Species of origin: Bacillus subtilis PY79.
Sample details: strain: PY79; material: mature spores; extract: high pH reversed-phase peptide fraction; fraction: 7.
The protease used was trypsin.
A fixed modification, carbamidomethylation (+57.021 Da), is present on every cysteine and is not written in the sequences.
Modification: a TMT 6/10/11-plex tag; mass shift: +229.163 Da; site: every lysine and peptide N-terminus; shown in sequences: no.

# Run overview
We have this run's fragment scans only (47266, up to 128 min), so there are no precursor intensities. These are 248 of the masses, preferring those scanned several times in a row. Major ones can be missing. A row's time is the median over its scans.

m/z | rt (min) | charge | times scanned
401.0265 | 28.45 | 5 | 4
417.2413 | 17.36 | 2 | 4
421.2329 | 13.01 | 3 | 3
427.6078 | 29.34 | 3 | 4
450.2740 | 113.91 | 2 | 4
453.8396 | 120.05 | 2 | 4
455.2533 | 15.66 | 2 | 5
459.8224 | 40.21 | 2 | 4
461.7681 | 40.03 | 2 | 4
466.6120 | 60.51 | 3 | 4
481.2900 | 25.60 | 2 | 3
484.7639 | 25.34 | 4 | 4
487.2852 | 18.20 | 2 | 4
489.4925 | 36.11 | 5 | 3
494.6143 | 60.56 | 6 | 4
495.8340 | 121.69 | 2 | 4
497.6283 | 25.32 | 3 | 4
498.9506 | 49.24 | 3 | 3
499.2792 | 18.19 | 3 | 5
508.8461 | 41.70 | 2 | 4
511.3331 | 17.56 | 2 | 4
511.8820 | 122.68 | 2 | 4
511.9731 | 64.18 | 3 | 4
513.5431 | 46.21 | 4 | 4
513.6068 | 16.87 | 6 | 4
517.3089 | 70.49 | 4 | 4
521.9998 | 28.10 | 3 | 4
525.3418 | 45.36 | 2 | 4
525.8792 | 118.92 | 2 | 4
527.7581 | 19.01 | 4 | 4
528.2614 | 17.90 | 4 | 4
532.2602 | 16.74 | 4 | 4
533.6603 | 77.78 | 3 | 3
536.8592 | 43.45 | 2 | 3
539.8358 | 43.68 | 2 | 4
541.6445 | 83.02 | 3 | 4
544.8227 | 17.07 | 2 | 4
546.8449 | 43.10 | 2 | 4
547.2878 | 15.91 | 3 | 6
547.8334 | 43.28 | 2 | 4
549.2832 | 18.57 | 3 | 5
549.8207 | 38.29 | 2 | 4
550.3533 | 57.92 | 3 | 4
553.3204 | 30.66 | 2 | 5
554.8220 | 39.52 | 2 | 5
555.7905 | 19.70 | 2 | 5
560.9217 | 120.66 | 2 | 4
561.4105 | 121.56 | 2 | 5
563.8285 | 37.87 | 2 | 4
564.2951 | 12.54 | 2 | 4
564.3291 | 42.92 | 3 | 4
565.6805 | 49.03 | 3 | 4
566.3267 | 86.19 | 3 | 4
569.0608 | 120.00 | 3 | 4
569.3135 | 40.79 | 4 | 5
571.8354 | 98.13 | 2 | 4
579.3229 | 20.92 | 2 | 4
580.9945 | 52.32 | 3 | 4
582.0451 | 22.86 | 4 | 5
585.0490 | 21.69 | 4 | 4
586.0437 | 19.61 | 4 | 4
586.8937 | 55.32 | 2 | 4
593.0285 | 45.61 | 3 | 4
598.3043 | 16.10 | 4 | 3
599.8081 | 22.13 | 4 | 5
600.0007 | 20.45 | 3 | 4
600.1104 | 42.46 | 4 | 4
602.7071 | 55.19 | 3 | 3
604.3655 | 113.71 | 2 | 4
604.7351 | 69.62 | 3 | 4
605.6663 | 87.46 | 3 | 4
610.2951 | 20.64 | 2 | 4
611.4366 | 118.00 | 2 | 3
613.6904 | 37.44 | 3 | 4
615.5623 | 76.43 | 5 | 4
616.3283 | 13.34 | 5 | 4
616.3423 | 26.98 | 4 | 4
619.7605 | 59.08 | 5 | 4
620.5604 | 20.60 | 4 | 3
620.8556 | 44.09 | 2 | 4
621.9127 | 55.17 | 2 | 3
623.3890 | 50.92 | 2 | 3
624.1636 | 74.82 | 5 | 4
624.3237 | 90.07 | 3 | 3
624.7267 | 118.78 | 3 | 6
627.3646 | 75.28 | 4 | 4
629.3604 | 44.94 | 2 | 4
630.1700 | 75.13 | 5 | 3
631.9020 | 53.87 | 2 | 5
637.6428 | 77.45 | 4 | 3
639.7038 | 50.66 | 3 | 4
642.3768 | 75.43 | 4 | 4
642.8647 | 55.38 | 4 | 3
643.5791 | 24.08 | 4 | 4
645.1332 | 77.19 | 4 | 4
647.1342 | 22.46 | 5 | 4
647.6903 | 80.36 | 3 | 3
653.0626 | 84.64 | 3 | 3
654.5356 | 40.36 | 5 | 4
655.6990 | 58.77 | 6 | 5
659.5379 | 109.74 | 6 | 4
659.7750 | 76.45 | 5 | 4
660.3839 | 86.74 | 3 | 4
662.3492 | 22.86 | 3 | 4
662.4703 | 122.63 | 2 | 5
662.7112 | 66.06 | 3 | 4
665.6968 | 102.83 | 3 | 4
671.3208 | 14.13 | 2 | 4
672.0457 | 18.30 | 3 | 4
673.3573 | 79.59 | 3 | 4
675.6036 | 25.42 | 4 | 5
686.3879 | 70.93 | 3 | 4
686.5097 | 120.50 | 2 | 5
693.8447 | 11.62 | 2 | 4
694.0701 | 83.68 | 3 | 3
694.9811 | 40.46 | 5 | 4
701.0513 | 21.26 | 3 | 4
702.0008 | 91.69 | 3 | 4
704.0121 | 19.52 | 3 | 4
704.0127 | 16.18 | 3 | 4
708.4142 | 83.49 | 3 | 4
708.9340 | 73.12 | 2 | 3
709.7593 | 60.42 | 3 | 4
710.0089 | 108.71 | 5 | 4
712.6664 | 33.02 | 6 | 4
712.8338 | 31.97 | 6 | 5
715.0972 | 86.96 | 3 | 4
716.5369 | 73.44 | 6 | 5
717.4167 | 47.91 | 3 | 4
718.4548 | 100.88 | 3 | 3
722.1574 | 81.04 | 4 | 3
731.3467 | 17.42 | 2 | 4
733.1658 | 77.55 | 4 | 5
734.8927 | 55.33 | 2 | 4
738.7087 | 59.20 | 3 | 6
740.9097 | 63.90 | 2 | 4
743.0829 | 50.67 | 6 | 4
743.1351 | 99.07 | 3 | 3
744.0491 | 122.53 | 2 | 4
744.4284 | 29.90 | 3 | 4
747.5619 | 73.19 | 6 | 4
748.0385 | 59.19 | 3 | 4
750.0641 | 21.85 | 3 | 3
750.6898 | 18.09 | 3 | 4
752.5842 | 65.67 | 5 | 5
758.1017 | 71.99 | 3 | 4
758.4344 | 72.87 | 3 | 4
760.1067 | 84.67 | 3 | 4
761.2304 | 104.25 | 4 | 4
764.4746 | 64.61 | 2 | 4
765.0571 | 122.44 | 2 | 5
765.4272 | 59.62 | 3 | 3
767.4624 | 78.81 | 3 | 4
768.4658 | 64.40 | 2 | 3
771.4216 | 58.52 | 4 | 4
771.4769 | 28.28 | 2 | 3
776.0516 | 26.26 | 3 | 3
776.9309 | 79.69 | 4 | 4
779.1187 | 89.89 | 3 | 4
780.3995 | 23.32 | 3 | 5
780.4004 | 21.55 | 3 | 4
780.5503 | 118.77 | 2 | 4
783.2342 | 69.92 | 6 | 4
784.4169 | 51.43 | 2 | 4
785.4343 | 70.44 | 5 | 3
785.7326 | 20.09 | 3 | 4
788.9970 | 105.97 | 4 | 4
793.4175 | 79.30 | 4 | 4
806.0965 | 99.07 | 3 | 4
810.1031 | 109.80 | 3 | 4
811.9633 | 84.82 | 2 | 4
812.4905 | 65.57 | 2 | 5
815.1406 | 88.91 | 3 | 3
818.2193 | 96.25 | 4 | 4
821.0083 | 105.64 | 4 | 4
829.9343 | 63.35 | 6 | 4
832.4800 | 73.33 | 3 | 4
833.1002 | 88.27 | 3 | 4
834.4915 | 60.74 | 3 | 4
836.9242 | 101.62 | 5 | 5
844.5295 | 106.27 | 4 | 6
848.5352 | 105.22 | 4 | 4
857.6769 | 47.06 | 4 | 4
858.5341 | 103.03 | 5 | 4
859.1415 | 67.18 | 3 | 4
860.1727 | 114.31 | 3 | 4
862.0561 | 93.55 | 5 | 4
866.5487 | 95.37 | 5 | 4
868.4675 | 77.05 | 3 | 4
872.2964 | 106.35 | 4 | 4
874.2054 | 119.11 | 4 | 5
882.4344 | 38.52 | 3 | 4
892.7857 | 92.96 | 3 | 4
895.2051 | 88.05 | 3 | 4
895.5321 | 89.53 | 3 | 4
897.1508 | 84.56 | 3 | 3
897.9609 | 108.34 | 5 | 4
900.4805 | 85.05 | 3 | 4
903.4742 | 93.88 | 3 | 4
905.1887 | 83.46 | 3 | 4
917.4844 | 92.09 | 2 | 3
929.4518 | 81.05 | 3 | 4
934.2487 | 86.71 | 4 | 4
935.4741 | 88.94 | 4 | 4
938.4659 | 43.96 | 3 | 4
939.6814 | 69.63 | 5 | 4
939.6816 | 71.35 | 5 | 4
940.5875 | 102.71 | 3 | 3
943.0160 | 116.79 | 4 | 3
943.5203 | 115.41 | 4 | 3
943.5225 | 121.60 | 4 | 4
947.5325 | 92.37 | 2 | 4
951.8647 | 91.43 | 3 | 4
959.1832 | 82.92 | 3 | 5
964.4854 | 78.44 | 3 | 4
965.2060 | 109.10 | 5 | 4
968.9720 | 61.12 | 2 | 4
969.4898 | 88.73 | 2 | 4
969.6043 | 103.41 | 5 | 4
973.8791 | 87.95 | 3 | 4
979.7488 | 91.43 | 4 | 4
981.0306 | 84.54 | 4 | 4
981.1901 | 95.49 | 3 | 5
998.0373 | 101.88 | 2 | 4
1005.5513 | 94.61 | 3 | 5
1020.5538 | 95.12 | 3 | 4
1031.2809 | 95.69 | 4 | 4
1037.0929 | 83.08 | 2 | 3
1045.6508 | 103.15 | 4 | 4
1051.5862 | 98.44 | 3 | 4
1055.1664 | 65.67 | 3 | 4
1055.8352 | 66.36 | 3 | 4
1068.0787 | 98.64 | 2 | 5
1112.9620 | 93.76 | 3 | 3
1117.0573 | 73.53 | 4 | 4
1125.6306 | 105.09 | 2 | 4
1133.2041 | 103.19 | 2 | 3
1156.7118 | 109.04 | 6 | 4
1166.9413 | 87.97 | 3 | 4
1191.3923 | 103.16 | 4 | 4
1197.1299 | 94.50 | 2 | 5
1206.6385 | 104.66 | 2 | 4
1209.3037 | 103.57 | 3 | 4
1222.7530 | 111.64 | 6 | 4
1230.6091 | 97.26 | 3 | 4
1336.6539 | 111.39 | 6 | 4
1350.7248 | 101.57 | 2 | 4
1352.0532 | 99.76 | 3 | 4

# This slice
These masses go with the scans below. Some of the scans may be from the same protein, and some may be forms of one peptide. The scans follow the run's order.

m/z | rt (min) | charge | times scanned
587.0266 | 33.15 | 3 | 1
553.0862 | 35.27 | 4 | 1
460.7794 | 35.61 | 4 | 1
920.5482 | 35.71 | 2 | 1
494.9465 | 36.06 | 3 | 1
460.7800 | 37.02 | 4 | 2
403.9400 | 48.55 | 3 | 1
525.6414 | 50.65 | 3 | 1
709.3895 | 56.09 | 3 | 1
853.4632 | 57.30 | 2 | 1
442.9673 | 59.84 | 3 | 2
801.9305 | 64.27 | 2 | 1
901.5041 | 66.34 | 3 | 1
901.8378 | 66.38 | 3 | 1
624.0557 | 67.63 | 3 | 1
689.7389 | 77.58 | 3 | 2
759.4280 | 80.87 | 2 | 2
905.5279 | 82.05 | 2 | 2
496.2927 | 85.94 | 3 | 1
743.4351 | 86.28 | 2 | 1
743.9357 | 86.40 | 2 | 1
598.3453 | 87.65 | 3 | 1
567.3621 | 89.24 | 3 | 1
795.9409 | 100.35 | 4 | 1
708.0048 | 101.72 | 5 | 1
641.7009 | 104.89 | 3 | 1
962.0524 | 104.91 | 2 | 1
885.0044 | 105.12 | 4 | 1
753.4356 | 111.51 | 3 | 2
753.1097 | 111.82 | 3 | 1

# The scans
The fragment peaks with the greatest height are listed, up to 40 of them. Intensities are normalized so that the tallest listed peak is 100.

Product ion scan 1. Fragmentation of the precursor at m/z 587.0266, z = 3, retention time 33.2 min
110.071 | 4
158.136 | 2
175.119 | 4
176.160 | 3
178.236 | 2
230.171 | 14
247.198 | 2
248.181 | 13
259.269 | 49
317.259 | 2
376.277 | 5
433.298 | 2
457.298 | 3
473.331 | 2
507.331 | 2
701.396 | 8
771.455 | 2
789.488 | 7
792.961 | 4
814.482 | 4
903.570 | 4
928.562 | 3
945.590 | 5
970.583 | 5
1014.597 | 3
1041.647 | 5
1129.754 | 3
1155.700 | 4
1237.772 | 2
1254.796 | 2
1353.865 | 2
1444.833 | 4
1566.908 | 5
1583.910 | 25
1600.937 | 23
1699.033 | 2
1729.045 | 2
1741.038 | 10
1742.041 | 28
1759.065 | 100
Best match: SKDRIPVVSSGR
Estimated confidence: 90%
Source protein: tRNA pseudouridine synthase A (truA, P70973)
Fragment ions:
mz,ion
175.119,y1
230.171,cleaved tag
701.396,y7
789.488,b3
814.482,y8
928.562,b4-NH3
945.590,b4
970.583,y9
1041.647,b5-NH3
1237.772,b7-NH3
1254.796,b7
1353.865,b8
1759.065,p

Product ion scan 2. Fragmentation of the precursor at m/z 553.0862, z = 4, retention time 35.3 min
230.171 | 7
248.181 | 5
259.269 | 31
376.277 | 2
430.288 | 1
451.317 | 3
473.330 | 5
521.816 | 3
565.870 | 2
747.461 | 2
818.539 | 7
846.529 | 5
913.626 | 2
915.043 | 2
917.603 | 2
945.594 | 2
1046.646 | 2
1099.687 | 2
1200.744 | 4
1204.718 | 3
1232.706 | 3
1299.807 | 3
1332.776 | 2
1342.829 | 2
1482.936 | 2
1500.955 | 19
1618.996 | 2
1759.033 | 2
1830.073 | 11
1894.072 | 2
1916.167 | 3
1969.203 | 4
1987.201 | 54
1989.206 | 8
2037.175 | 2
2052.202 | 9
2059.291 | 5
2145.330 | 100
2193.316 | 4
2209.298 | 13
Best match: KCVVTGEM[Oxidation]KPK
Estimated confidence: 90%
Source protein: Uncharacterized protein YlxR (ylxR, P32728)
Fragment ions:
mz,ion
230.171,cleaved tag
376.277,y1
473.330,y2
747.461,b2
818.539,a3
846.529,b3
913.626,y4-CH4SO
917.603,a4
945.594,b4
1046.646,b5
1099.687,y6-CH4SO
1200.744,y7-CH4SO
1204.718,a7
1232.706,b7
1299.807,y8-CH4SO

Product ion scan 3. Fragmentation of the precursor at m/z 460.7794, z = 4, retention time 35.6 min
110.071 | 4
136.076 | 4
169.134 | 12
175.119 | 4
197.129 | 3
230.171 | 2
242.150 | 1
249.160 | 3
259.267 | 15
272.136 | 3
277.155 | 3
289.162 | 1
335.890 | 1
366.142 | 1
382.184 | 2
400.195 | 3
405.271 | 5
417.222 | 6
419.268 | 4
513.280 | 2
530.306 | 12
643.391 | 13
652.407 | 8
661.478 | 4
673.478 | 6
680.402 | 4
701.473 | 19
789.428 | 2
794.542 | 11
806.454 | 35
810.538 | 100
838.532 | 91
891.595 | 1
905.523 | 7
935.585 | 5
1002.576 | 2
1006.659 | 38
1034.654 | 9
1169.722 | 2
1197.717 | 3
Best match: KGGHPVYLIQNR
Estimated confidence: 99%
Source protein: Sporulation protein YpeB (ypeB, P38490)
Fragment ions:
mz,ion
110.071,immonium H
136.076,immonium Y
169.134,internal PV-CO
175.119,y1
197.129,internal PV
230.171,cleaved tag
242.150,internal IQ
249.160,internal YL-CO
272.136,y2-NH3
277.155,internal YL
289.162,y2
400.195,y3-NH3
417.222,y3
513.280,y4-NH3
530.306,y4
643.391,y5
673.478,a3
701.473,b3
789.428,y6-NH3
806.454,y6
810.538,a4
838.532,b4
905.523,y7
935.585,b5
1002.576,y8
1006.659,a6
1034.654,b6
1169.722,a7
1197.717,b7

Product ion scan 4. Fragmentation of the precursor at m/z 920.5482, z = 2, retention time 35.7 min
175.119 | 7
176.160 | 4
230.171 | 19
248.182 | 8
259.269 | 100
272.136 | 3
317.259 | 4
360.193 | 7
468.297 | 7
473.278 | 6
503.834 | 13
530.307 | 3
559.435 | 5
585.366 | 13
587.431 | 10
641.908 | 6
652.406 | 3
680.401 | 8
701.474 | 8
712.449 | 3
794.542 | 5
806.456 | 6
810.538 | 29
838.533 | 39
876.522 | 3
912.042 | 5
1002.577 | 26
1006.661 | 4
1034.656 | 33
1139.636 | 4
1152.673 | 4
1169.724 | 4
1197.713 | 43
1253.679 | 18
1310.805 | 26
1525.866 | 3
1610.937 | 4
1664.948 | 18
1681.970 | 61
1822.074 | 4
Same neutral mass as scan 3, at another charge and at about the same time. The peaks in common include scan 3's b3, b4, b6, b7, y1, y4, y6 and y8.
Best match: KGGHPVYLIQNR
Estimated confidence: 99%
Source protein: Sporulation protein YpeB (ypeB, P38490)
Fragment ions:
mz,ion
175.119,y1
230.171,cleaved tag
272.136,y2-NH3
360.193,internal PVY
473.278,internal PVYL
530.307,y4
559.435,a1
587.431,b1
701.474,b3
712.449,b9²⁺
806.456,y6
810.538,a4
838.533,b4
912.042,p-NH3²⁺
1002.577,y8
1006.661,a6
1034.656,b6
1139.636,y9
1169.724,a7
1197.713,b7
1253.679,y11
1310.805,b8

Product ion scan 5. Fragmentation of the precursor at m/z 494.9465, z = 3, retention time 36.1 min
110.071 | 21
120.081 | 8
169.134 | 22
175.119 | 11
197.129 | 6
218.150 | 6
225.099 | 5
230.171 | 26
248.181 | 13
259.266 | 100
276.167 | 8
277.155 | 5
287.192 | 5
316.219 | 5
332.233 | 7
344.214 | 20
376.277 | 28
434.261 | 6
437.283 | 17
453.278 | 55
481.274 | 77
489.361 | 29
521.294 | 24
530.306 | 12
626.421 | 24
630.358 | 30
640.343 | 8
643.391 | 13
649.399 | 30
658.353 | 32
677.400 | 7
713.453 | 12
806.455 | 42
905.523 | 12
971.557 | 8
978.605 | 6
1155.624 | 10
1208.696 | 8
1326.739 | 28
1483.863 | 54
Compared with scan 4, this peptide measures about 357.26 Da lighter. The peaks in common include scan 4's y1, y4 and y6. Moved by the same mass: scan 4's b3 to 344.214 (b2 here), b4 to 481.274 (b3 here), b6 to 677.400 (b5 here).
Best match: GGHPVYLIQNR
Estimated confidence: 90%
Source protein: Sporulation protein YpeB (ypeB, P38490)
Fragment ions:
mz,ion
110.071,immonium H
175.119,y1
230.171,cleaved tag
287.192,b1
316.219,a2
344.214,b2
453.278,a3
481.274,b3
530.306,y4
643.391,y5
649.399,a5
677.400,b5
806.455,y6
905.523,y7

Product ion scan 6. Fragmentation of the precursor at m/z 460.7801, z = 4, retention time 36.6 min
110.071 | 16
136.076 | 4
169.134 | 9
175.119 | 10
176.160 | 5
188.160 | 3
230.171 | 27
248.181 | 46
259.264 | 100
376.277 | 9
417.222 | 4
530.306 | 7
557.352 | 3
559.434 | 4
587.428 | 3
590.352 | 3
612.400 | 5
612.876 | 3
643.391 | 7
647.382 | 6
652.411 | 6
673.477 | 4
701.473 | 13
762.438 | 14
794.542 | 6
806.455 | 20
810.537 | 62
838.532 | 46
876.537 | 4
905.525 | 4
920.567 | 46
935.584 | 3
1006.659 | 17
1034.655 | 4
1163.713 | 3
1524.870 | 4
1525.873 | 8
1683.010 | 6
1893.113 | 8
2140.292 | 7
Same precursor as scan 3. Recurring here: that scan's b5, b6, y1, y3, y4, y5, y6 and y7.
Best match: KGGHPVYLIQNR
Estimated confidence: 99%
Source protein: Sporulation protein YpeB (ypeB, P38490)
Fragment ions:
mz,ion
110.071,immonium H
136.076,immonium Y
175.119,y1
230.171,cleaved tag
417.222,y3
530.306,y4
559.434,a1
587.428,b1
590.352,b7-H2O²⁺
643.391,y5
673.477,a3
701.473,b3
806.455,y6
810.537,a4
838.532,b4
905.525,y7
935.584,b5
1006.659,a6
1034.655,b6

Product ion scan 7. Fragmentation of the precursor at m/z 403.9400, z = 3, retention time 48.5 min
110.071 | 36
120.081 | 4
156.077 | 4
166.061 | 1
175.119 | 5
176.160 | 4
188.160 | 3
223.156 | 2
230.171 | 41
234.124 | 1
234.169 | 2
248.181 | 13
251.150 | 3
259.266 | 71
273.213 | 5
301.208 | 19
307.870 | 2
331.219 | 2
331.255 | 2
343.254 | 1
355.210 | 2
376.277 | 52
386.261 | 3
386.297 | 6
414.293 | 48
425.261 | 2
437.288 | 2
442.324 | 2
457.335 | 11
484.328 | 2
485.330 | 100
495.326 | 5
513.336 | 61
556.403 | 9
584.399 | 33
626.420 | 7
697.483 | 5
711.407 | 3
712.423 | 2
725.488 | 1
Best match: ALAVLHK
Estimated confidence: 99%
Source protein: tRNA pseudouridine synthase A (truA, P70973)
Fragment ions:
mz,ion
110.071,immonium H
223.156,internal LH-CO
230.171,cleaved tag
251.150,internal LH
273.213,a1
301.208,b1
376.277,y1
386.297,a2
414.293,b2
457.335,a3
485.330,b3
495.326,y2-H2O
513.336,y2
556.403,a4
584.399,b4
626.420,y3
697.483,b5
725.488,y4

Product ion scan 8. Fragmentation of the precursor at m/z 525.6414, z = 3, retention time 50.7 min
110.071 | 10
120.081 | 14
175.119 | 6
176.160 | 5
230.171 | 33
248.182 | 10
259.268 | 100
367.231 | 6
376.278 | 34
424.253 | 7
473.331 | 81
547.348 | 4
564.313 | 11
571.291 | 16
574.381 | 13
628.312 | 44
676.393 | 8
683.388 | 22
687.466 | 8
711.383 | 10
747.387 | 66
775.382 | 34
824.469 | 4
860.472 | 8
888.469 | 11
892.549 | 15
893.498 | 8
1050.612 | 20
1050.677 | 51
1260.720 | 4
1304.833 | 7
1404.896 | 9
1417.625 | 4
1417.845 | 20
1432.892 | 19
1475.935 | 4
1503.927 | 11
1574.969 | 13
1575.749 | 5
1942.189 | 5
Best match: HGM[Oxidation]GFILTPK
Estimated confidence: 99%
Source protein: Uncharacterized protein YphB (yphB, P50742)
Fragment ions:
mz,ion
110.071,immonium H
120.081,immonium F
230.171,cleaved tag
367.231,b1
376.278,y1
424.253,b2
473.331,y2
564.313,b4-CH4SO
571.291,b3
574.381,y3
628.312,b4
687.466,y4
711.383,b5-CH4SO
747.387,a5
775.382,b5
824.469,b6-CH4SO
860.472,a6
888.469,b6

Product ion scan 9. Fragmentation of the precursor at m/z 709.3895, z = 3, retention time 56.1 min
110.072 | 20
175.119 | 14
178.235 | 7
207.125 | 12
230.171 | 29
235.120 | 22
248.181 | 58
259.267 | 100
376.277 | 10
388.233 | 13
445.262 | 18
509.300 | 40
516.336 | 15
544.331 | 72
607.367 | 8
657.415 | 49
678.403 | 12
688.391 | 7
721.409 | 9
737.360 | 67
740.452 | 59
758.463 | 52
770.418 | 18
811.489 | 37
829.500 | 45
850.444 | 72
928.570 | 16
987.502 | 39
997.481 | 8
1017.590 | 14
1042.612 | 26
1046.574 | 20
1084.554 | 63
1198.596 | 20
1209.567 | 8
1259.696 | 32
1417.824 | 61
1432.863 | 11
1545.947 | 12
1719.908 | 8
Best match: SAGVITAVNPHLGYEAAAR
Estimated confidence: 99%
Source protein: Aspartate ammonia-lyase (ansB, P26899)
Fragment ions:
mz,ion
110.072,immonium H
175.119,y1
207.125,internal PH-CO
230.171,cleaved tag
235.120,internal PH
445.262,b3
516.336,a4
544.331,b4
657.415,b5
737.360,y7
740.452,b6-H2O
758.463,b6
811.489,b7-H2O
829.500,b7
850.444,y8
928.570,b8
987.502,y9
1042.612,b9
1084.554,y10
1198.596,y11
1259.696,b11-NH3

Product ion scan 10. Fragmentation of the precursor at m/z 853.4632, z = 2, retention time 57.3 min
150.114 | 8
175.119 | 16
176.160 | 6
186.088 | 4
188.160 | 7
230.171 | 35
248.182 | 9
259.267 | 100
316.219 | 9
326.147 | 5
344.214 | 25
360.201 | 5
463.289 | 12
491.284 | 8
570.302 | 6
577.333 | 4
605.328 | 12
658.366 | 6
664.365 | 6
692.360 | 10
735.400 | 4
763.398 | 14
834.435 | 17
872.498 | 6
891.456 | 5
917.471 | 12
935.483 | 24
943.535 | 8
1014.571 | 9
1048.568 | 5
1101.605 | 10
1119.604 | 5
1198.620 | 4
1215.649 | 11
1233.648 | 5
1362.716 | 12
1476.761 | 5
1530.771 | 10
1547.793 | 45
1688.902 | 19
Best match: NFNSAATIANLGQR
Estimated confidence: 99%
Source protein: Uncharacterized protein YphB (yphB, P50742)
Fragment ions:
mz,ion
175.119,y1
186.088,internal AN
230.171,cleaved tag
316.219,a1
344.214,b1
360.201,y3
463.289,a2
491.284,b2
570.302,y5-NH3
577.333,a3
605.328,b3
658.366,y6
664.365,a4
692.360,b4
735.400,a5
763.398,b5
834.435,b6
872.498,y8
917.471,b7-H2O
935.483,b7
943.535,y9
1014.571,y10
1048.568,b8
1101.605,y11
1119.604,b9
1198.620,y12-NH3
1215.649,y12
1233.648,b10
1362.716,y13

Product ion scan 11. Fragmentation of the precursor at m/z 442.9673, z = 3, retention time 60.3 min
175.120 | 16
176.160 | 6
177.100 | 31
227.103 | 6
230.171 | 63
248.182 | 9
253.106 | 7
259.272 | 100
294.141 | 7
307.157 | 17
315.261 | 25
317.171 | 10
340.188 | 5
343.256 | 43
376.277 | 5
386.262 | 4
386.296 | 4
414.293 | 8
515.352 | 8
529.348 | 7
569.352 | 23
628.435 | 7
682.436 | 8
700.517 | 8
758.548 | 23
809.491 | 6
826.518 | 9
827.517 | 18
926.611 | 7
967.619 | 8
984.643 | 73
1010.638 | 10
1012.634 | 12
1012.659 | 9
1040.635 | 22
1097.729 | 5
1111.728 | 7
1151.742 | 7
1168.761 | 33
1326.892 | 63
Best match: IPELLKR
Estimated confidence: 98%
Source protein: Recombination protein RecR (recR, P24277)
Fragment ions:
mz,ion
175.120,y1
230.171,cleaved tag
315.261,a1
340.188,internal PEL
343.256,b1
515.352,y2-NH3
569.352,b3
628.435,y3-NH3
682.436,b4
758.548,y4
967.619,y6-NH3
984.643,y6
1326.892,p

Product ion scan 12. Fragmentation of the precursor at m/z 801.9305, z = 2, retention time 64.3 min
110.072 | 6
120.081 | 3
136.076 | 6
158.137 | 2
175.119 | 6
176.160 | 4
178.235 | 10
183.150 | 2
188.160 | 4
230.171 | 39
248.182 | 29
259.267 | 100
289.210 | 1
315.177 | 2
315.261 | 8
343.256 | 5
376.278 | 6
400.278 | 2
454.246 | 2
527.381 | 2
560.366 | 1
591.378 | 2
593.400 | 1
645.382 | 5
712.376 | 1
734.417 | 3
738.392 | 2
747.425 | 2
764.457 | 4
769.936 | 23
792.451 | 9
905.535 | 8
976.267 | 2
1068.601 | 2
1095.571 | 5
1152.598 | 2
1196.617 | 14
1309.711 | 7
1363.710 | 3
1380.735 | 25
Best match: ITGSGFLYNM[Oxidation]VR
Estimated confidence: 90%
Source protein: tRNA pseudouridine synthase A (truA, P70973)
Fragment ions:
mz,ion
120.081,immonium F
136.076,immonium Y
175.119,y1
230.171,cleaved tag
315.261,a1
343.256,b1
645.382,b5
747.425,y6-CH4SO
764.457,a6
769.936,p-CH4SO²⁺
792.451,b6
905.535,b7
1068.601,b8
1095.571,y10-CH4SO
1196.617,y11-CH4SO

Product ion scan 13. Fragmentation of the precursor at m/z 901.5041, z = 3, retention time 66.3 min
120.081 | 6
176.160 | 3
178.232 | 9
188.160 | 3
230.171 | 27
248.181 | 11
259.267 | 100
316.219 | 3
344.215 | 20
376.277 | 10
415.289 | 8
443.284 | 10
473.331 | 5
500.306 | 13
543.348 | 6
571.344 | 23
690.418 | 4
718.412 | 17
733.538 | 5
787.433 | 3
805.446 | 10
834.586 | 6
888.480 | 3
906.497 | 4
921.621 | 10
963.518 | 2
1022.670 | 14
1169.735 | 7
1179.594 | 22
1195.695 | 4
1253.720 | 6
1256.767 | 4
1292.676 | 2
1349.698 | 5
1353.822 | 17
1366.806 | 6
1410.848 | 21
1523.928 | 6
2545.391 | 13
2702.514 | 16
Best match: NVGAFSTGTDLGPSFTSTKK
Estimated confidence: 99%
Source protein: Sporulation protein YpeB (ypeB, P38490)
Fragment ions:
mz,ion
120.081,immonium F
230.171,cleaved tag
316.219,a1
344.215,b1
376.277,y1
415.289,a2
443.284,b2
500.306,b3
543.348,a4
571.344,b4
690.418,a5
718.412,b5
733.538,y2
787.433,b6-H2O
805.446,b6
834.586,y3
888.480,b7-H2O
906.497,b7
921.621,y4
963.518,b8
1022.670,y5
1169.735,y6
1179.594,b10
1256.767,y7
1292.676,b11
1349.698,b12
1353.822,y8
1410.848,y9
1523.928,y10
2702.514,p

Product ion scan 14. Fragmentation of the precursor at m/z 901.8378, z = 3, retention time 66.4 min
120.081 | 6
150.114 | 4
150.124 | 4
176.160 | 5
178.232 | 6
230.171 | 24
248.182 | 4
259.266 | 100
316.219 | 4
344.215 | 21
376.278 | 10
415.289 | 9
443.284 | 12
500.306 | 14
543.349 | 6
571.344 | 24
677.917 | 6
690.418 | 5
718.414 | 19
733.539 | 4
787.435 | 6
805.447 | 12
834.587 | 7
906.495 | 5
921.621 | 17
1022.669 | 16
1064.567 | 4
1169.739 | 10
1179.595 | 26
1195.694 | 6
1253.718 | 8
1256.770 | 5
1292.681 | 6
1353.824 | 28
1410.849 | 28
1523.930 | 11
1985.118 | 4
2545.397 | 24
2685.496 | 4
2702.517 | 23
Best match: NVGAFSTGTDLGPSFTSTKK selected as M+1
Estimated confidence: 99%
Source protein: Sporulation protein YpeB (ypeB, P38490)
Fragment ions:
mz,ion
120.081,immonium F
230.171,cleaved tag
316.219,a1
344.215,b1
376.278,y1
415.289,a2
443.284,b2
500.306,b3
543.349,a4
571.344,b4
690.418,a5
718.414,b5
733.539,y2
787.435,b6-H2O
805.447,b6
834.587,y3
906.495,b7
921.621,y4
1022.669,y5
1064.567,b9
1169.739,y6
1179.595,b10
1256.770,y7
1292.681,b11
1353.824,y8
1410.849,y9
1523.930,y10
1985.118,y15
2702.517,p

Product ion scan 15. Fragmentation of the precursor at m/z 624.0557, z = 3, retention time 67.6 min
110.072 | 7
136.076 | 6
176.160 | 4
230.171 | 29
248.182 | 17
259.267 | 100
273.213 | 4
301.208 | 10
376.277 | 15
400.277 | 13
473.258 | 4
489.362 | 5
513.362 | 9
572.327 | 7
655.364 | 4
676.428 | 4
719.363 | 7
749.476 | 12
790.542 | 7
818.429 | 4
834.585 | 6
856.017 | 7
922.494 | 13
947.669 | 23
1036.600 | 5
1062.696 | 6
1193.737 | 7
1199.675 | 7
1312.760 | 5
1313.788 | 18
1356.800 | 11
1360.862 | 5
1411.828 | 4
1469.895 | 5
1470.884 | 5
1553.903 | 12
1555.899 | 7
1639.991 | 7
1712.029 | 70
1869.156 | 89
Best match: AVIYMDITKK selected as M+1
Estimated confidence: 99%
Source protein: Sporulation protein YpeB (ypeB, P38490)
Fragment ions:
mz,ion
136.076,immonium Y
230.171,cleaved tag
273.213,a1
301.208,b1
376.277,y1
400.277,b2
513.362,b3
676.428,b4
834.585,y3
922.494,b6
947.669,y4
1062.696,y5
1193.737,y6
1356.800,y7
1469.895,y8
1869.156,p

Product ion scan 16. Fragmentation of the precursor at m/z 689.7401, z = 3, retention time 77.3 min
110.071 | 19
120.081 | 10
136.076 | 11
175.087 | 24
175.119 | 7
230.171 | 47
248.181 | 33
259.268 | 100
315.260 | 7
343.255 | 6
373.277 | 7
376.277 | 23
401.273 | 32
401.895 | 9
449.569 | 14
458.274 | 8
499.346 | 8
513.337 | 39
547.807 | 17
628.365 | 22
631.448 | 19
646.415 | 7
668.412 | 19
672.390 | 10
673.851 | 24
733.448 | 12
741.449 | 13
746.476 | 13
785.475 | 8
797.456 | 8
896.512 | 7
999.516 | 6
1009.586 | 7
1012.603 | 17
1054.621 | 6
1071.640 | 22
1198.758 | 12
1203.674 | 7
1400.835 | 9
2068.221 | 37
Best match: IGVFSYVPVEN[Deamidated]KVR selected as M+1
Estimated confidence: 70%
Next best: none of these, probability 30%
Source protein: Sporulation protein YpeB (ypeB, P38490), if the peptide is right
Fragment ions:
mz,ion
120.081,immonium F
136.076,immonium Y
175.119,y1
230.171,cleaved tag
315.260,a1
343.255,b1
499.346,b3
631.448,y3
646.415,b4
733.448,b5
746.476,y4
896.512,b6
1054.621,y7-NH3
1071.640,y7

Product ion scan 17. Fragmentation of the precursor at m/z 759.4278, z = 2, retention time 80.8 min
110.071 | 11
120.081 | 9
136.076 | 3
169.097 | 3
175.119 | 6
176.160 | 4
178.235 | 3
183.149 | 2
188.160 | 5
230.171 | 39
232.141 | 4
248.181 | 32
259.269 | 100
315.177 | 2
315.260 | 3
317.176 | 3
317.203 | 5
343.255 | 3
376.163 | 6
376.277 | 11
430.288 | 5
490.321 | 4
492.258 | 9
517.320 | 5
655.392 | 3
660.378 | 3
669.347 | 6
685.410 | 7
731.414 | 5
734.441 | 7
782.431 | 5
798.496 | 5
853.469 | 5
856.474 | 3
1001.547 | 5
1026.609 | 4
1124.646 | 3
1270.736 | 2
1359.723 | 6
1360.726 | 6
Best match: SLSPALIDVW[Dioxidation]R
Estimated confidence: 90%
Source protein: Sporulation protein YpeB (ypeB, P38490)
Fragment ions:
mz,ion
175.119,y1
230.171,cleaved tag
317.203,b1
376.163,y2-NH3
430.288,b2
492.258,y3
517.320,b3
685.410,b5
798.496,b6
1001.547,y8
1026.609,b8

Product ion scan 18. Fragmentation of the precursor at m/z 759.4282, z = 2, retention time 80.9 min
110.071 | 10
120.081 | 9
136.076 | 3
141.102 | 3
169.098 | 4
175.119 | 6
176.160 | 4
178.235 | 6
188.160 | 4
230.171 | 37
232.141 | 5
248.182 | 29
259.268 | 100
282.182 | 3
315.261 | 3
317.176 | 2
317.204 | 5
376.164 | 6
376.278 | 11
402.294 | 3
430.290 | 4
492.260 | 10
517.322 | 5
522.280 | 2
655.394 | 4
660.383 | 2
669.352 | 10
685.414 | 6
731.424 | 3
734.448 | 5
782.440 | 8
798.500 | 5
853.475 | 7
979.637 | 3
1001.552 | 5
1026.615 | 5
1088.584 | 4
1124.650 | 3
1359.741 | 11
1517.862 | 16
Same precursor as scan 17 and at about the same time. Shared peaks include scan 17's b2, b3, b5, b6, b8, y1, y3 and y8.
Best match: SLSPALIDVW[Dioxidation]R
Estimated confidence: 90%
Source protein: Sporulation protein YpeB (ypeB, P38490)
Fragment ions:
mz,ion
175.119,y1
230.171,cleaved tag
317.204,b1
376.164,y2-NH3
402.294,a2
430.290,b2
492.260,y3
517.322,b3
685.414,b5
798.500,b6
1001.552,y8
1026.615,b8
1088.584,y9
1517.862,p

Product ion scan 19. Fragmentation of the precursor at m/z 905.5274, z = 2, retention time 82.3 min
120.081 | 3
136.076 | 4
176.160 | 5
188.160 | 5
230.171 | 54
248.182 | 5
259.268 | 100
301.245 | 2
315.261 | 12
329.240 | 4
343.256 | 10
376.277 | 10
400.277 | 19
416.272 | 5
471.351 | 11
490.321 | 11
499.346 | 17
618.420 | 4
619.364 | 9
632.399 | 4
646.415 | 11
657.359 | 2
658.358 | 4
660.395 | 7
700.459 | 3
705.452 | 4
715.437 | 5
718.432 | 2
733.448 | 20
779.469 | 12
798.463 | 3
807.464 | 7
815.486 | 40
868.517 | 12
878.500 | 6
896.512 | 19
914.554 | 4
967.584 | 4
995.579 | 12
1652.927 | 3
Best match: IGVFSYVPVENK
Estimated confidence: 99%
Source protein: Sporulation protein YpeB (ypeB, P38490)
Fragment ions:
mz,ion
120.081,immonium F
136.076,immonium Y
230.171,cleaved tag
315.261,a1
343.256,b1
376.277,y1
400.277,b2
471.351,a3
490.321,y2
499.346,b3
618.420,a4
619.364,y3
646.415,b4
705.452,a5
715.437,b5-H2O
718.432,y4
733.448,b5
798.463,y5-NH3
815.486,y5
868.517,a6
878.500,b6-H2O
896.512,b6
914.554,y6
967.584,a7
995.579,b7

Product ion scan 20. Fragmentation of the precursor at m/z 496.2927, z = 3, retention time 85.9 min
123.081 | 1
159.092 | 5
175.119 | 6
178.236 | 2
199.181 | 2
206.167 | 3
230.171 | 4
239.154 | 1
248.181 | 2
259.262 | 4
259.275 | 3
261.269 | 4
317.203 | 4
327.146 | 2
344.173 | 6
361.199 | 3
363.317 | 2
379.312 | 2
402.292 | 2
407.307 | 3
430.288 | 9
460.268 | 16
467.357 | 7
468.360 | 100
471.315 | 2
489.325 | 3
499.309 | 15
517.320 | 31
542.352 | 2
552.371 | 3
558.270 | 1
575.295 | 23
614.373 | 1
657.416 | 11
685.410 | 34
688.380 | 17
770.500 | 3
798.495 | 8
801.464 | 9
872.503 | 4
Best match: SLSPALIDVWR selected as M+1
Estimated confidence: 99%
Source protein: Sporulation protein YpeB (ypeB, P38490)
Fragment ions:
mz,ion
159.092,immonium W
175.119,y1
230.171,cleaved tag
317.203,b1
344.173,y2-NH3
361.199,y2
402.292,a2
430.288,b2
460.268,y3
489.325,a3
499.309,b3-H2O
517.320,b3
558.270,y4-NH3
575.295,y4
614.373,b4
657.416,a5
685.410,b5
688.380,y5
770.500,a6
798.495,b6
801.464,y6
872.503,y7

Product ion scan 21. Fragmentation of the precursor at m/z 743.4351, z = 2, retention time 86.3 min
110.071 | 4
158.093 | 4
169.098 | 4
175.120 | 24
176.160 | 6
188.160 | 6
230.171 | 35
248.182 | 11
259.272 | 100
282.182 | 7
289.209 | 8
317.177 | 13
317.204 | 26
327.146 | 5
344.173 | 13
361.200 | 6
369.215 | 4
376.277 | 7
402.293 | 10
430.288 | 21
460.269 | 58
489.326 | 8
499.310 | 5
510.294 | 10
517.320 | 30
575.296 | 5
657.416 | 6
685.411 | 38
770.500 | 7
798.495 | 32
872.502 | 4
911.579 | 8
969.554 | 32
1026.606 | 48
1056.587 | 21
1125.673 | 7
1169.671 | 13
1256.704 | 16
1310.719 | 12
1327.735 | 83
Relative to scan 17, this peptide measures about 31.99 Da lighter. The peaks in common include that scan's b1, b2, b3, b5, b6, b8 and y1. Shifted by that mass: that scan's y3 to 460.269, y8 to 969.554.
Best match: SLSPALIDVWR
Estimated confidence: 99%
Source protein: Sporulation protein YpeB (ypeB, P38490)
Fragment ions:
mz,ion
158.093,y1-NH3
169.098,internal PA
175.120,y1
230.171,cleaved tag
282.182,internal PAL
289.209,a1
317.204,b1
344.173,y2-NH3
361.200,y2
369.215,internal LSPA
402.293,a2
430.288,b2
460.269,y3
489.326,a3
499.310,b3-H2O
510.294,internal PALID
517.320,b3
575.296,y4
657.416,a5
685.411,b5
770.500,a6
798.495,b6
872.502,y7
911.579,b7
969.554,y8
1026.606,b8
1056.587,y9
1125.673,b9
1169.671,y10

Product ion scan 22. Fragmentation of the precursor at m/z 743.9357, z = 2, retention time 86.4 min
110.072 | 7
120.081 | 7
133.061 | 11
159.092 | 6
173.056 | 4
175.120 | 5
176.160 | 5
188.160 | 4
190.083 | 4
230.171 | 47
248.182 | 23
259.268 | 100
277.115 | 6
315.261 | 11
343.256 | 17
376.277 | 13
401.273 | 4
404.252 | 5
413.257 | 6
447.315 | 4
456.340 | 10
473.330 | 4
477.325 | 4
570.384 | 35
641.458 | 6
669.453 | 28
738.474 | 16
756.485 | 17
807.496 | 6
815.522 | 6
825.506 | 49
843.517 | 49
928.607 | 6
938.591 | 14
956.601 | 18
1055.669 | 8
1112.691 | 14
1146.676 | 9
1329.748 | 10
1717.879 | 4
Best match: IIDVLNERER selected as M+1
Estimated confidence: 50%
Next best: none of these, probability 50%
Fragment ions:
mz,ion
175.120,y1
230.171,cleaved tag
315.261,a1
343.256,b1
456.340,b2

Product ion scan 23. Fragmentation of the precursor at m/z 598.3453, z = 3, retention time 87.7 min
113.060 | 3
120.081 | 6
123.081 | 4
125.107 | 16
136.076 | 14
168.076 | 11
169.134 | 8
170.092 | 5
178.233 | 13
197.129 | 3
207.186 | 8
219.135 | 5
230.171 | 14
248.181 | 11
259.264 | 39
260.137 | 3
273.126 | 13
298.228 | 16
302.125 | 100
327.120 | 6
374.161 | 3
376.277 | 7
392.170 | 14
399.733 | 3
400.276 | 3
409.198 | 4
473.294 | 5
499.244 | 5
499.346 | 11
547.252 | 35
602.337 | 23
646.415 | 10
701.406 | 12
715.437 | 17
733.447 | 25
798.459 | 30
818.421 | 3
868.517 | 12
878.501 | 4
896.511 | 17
Compared with scan 19, the neutral mass is about 17.03 Da lighter. Recurring here: scan 19's b2, b3, b4, b5, b6 and y1. Shifted by that mass: that scan's y2 to 473.294, y3 to 602.337, y4 to 701.406, y5 to 798.459.
Best match: IGVFSYVPVEN[Ammonia-loss]K
Estimated confidence: 75%
Next best: none of these, probability 25%
Source protein: Sporulation protein YpeB (ypeB, P38490), if the peptide is right
Fragment ions:
mz,ion
120.081,immonium F
136.076,immonium Y
230.171,cleaved tag
376.277,y1
399.733,y5²⁺
400.276,b2
473.294,y2
499.346,b3
602.337,y3
646.415,b4
701.406,y4
715.437,b5-H2O
733.447,b5
798.459,y5
868.517,a6
878.501,b6-H2O
896.511,b6

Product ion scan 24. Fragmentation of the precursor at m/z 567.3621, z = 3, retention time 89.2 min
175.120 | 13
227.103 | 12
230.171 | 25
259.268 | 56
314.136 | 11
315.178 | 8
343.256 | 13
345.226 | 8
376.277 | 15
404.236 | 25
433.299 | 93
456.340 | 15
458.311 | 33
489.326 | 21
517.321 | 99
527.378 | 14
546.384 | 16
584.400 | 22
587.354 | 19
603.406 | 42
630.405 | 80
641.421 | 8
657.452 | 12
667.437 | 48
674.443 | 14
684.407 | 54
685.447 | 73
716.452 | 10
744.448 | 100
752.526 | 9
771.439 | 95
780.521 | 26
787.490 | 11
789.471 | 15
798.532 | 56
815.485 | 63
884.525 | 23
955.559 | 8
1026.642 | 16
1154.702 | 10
Best match: IIAGTLLDAGIGK
Estimated confidence: 99%
Source protein: tRNA pseudouridine synthase A (truA, P70973)
Fragment ions:
mz,ion
230.171,cleaved tag
343.256,b1
376.277,y1
433.299,y2
456.340,b2
527.378,b3
546.384,y3
584.400,b4
587.354,y10²⁺
603.406,y4
657.452,a5
667.437,b5-H2O
674.443,y5
685.447,b5
780.521,b6-H2O
789.471,y6
798.532,b6
1026.642,b8
1154.702,b10

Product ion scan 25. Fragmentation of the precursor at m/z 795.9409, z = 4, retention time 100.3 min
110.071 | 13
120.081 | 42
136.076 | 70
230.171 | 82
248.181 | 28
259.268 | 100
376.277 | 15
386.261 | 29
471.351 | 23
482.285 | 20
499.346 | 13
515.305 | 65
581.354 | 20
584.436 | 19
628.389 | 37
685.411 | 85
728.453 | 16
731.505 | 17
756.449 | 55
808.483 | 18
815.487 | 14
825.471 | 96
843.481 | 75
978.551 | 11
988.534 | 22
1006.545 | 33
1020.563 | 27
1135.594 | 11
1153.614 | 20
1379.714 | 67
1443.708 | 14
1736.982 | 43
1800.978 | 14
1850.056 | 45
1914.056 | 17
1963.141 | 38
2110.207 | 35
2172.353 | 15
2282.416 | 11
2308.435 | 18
Best match: AVDLGASYFILKPFDM[Oxidation]ENLVGHIR selected as M+1
Estimated confidence: 98%
Source protein: Stage 0 sporulation protein A (spo0A, P06534)
Fragment ions:
mz,ion
110.071,immonium H
120.081,immonium F
136.076,immonium Y
230.171,cleaved tag
471.351,internal LK
482.285,y4
515.305,b3
581.354,y5
584.436,internal ILK
628.389,b4
685.411,b5
728.453,a6
731.505,internal FILK
756.449,b6
808.483,y7
815.487,a7
825.471,b7-H2O
843.481,b7
978.551,a8
988.534,b8-H2O
1006.545,b8
1020.563,y9-CH4SO
1135.594,b9-H2O
1153.614,b9
1379.714,y12-CH4SO
1443.708,y12
1736.982,y13-CH4SO
1800.978,y13
1850.056,y14-CH4SO
1914.056,y14
1963.141,b14-H2O
2110.207,y16-CH4SO

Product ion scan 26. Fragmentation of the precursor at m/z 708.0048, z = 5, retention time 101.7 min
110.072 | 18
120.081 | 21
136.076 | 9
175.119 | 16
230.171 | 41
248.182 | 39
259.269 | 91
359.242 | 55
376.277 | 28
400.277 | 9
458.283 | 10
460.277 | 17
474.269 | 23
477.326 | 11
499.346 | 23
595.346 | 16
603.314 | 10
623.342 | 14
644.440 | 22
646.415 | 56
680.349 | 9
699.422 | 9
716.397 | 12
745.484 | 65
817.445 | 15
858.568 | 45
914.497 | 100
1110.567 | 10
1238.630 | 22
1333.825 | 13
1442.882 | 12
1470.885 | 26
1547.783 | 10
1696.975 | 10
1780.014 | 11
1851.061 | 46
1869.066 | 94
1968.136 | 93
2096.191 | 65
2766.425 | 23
Best match: VAVFVLPQIHHPETAVQIISNVPTLEN[Deamidated]AIR
Estimated confidence: 99%
Source protein: Uncharacterized protein YphB (yphB, P50742)
Fragment ions:
mz,ion
110.072,immonium H
120.081,immonium F
175.119,y1
230.171,cleaved tag
359.242,y3
400.277,b2
474.269,y4
499.346,b3
603.314,y5
646.415,b4
716.397,y6
745.484,b5
817.445,y7
858.568,b6
914.497,y8
1333.825,b10
1442.882,a11
1470.885,b11
1696.975,b13
1780.014,b14-H2O
1851.061,b15-H2O
1869.066,b15
1968.136,b16
2096.191,b17

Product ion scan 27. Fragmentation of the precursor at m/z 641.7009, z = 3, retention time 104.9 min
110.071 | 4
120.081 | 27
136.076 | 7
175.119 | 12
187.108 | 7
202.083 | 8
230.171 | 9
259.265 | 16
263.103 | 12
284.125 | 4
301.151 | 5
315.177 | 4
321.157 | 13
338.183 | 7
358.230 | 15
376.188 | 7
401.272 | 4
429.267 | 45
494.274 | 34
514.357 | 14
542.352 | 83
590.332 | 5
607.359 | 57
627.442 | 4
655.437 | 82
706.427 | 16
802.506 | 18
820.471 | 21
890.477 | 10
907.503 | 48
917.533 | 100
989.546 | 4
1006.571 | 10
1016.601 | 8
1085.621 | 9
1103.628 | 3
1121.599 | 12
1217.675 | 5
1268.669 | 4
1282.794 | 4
Best match: QAILFDVSNVLGVYR
Estimated confidence: 99%
Source protein: Uncharacterized protein YphB (yphB, P50742)
Fragment ions:
mz,ion
120.081,immonium F
136.076,immonium Y
175.119,y1
187.108,internal VS
202.083,internal SN
230.171,cleaved tag
263.103,internal FD
301.151,internal VSN
321.157,y2-NH3
338.183,y2
358.230,b1
376.188,internal LFD
401.272,a2
429.267,b2
494.274,y4
514.357,a3
542.352,b3
590.332,y5-NH3
607.359,y5
627.442,a4
655.437,b4
706.427,y6
802.506,b5
820.471,y7
890.477,y8-NH3
907.503,y8
917.533,b6
989.546,y9-NH3
1006.571,y9
1016.601,b7
1085.621,b8-H2O
1103.628,b8
1121.599,y10
1217.675,b9
1268.669,y11

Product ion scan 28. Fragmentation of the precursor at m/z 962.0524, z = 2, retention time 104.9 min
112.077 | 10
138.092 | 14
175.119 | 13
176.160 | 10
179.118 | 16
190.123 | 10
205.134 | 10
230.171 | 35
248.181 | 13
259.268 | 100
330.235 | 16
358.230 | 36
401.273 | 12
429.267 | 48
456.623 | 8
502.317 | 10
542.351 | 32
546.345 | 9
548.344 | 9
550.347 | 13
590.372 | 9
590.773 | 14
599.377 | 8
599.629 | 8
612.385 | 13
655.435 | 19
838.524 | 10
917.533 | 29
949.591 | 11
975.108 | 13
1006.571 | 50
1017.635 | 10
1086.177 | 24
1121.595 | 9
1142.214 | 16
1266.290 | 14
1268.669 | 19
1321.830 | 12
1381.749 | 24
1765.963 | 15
The same neutral mass as scan 27, in a different charge state and at about the same time. The peaks in common include scan 27's b2, b3, b4, b6, y1, y9, y10 and y11.
Best match: QAILFDVSNVLGVYR
Estimated confidence: 99%
Source protein: Uncharacterized protein YphB (yphB, P50742)
Fragment ions:
mz,ion
175.119,y1
230.171,cleaved tag
330.235,a1
358.230,b1
401.273,a2
429.267,b2
542.351,b3
655.435,b4
917.533,b6
1006.571,y9
1121.595,y10
1268.669,y11
1381.749,y12

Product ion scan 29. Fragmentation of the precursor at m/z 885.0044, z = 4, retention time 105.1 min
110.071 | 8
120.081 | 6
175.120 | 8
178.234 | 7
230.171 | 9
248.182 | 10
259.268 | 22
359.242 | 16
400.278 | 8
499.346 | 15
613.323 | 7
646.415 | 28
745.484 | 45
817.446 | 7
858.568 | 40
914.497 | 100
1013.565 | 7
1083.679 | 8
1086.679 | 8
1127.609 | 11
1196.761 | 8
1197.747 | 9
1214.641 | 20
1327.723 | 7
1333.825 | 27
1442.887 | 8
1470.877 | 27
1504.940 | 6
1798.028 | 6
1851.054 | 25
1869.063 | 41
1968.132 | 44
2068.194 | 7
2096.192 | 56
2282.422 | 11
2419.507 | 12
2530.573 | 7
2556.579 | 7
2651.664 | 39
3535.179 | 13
Best match: VAVFVLPQIHHPETAVQIISNVPTLEN[Deamidated]AIR selected as M+1
Estimated confidence: 90%
Source protein: Uncharacterized protein YphB (yphB, P50742)
Fragment ions:
mz,ion
110.071,immonium H
120.081,immonium F
175.120,y1
230.171,cleaved tag
359.242,y3
400.278,b2
499.346,b3
613.323,internal PQIHH
646.415,b4
745.484,b5
817.446,y7
858.568,b6
914.497,y8
1013.565,y9
1083.679,b8
1127.609,y10
1196.761,b9
1214.641,y11
1327.723,y12
1333.825,b10
1442.887,a11
1470.877,b11
1798.028,b14
1851.054,b15-H2O
1869.063,b15
1968.132,b16
2068.194,a17
2096.192,b17

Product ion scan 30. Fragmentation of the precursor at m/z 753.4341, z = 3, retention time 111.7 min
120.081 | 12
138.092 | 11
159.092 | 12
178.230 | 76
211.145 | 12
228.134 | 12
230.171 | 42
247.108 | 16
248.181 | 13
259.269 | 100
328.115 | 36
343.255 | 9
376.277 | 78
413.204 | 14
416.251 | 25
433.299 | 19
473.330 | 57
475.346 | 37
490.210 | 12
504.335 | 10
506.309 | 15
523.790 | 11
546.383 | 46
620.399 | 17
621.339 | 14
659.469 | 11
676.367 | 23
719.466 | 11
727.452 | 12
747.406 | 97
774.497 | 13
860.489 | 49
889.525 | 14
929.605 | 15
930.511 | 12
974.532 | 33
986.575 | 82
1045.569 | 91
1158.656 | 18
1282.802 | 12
Best match: WPYALNALLPDDIAVK selected as M+1
Estimated confidence: 99%
Source protein: tRNA pseudouridine synthase A (truA, P70973)
Fragment ions:
mz,ion
159.092,immonium W
211.145,internal LP
228.134,internal LN
230.171,cleaved tag
328.115,internal PDD
376.277,y1
416.251,b1
475.346,y2
546.383,y3
659.469,y4
676.367,b3
747.406,b4
774.497,y5
860.489,b5
889.525,y6
974.532,b6
986.575,y7
1045.569,b7
1158.656,b8

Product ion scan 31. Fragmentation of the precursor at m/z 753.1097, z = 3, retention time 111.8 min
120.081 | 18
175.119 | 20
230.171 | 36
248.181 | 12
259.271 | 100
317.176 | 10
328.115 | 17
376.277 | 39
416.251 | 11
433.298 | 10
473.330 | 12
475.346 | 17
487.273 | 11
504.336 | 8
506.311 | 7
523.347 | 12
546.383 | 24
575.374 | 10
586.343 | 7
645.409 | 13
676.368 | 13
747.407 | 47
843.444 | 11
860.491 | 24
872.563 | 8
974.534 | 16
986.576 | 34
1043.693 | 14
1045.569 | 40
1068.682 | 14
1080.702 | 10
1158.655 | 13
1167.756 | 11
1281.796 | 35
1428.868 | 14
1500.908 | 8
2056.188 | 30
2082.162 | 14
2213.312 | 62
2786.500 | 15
Best match: WPYALNALLPDDIAVK
Estimated confidence: 90%
Source protein: tRNA pseudouridine synthase A (truA, P70973)
Fragment ions:
mz,ion
230.171,cleaved tag
328.115,internal PDD
376.277,y1
416.251,b1
475.346,y2
546.383,y3
676.368,b3
747.407,b4
860.491,b5
974.534,b6
986.576,y7
1045.569,b7
1158.655,b8

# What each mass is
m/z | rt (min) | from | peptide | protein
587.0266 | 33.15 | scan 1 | SKDRIPVVSSGR | truA
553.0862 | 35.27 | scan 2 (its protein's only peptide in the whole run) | KCVVTGEM[Oxidation]KPK | ylxR (rests on one peptide)
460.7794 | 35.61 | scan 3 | KGGHPVYLIQNR | ypeB
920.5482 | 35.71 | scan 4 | KGGHPVYLIQNR | ypeB
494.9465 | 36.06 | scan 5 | GGHPVYLIQNR | ypeB
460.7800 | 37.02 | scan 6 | KGGHPVYLIQNR | ypeB
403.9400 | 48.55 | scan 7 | ALAVLHK | truA
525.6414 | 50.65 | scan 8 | HGM[Oxidation]GFILTPK | yphB
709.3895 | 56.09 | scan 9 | SAGVITAVNPHLGYEAAAR | ansB
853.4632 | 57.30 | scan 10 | NFNSAATIANLGQR | yphB
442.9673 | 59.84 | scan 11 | IPELLKR | recR
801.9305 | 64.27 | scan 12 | ITGSGFLYNM[Oxidation]VR | truA
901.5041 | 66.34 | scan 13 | NVGAFSTGTDLGPSFTSTKK | ypeB
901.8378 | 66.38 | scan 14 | NVGAFSTGTDLGPSFTSTKK selected as M+1 | ypeB
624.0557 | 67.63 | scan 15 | AVIYMDITKK selected as M+1 | ypeB
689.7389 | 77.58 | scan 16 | IGVFSYVPVEN[Deamidated]KVR selected as M+1 (uncertain) | ypeB, if the peptide is right
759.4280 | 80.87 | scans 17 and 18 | SLSPALIDVW[Dioxidation]R | ypeB
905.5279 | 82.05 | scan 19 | IGVFSYVPVENK | ypeB
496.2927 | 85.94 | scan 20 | SLSPALIDVWR selected as M+1 | ypeB
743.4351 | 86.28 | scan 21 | SLSPALIDVWR | ypeB
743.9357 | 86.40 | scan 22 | IIDVLNERER selected as M+1 (uncertain) | -
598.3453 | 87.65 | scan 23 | IGVFSYVPVEN[Ammonia-loss]K (uncertain) | ypeB, if the peptide is right
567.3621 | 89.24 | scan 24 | IIAGTLLDAGIGK | truA
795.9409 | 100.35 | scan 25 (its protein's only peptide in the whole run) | AVDLGASYFILKPFDM[Oxidation]ENLVGHIR selected as M+1 | spo0A (rests on one peptide)
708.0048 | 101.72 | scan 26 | VAVFVLPQIHHPETAVQIISNVPTLEN[Deamidated]AIR | yphB
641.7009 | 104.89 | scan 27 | QAILFDVSNVLGVYR | yphB
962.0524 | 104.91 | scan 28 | QAILFDVSNVLGVYR | yphB
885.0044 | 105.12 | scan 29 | VAVFVLPQIHHPETAVQIISNVPTLEN[Deamidated]AIR selected as M+1 | yphB
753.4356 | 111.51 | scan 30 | WPYALNALLPDDIAVK selected as M+1 | truA
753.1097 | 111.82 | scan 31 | WPYALNALLPDDIAVK | truA

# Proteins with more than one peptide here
- Scans 1, 7, 12, 24, 30 and 31: 5 peptides of tRNA pseudouridine synthase A (truA, P70973). These scans cover residues 33-51, 76-91 and 187-211 of its 247 residues.
- Scans 3, 4, 5, 6, 13, 14, 15, 17, 18, 19, 20 and 21: 6 peptides of Sporulation protein YpeB (ypeB, P38490). These scans cover residues 68-78, 188-207, 265-285 and 326-337 of its 450 residues. Scans 16 and 23 may belong here too.
- Scans 8, 10, 26, 27, 28 and 29: 4 peptides of Uncharacterized protein YphB (yphB, P50742). These scans cover residues 196-234 and 254-283 of its 297 residues.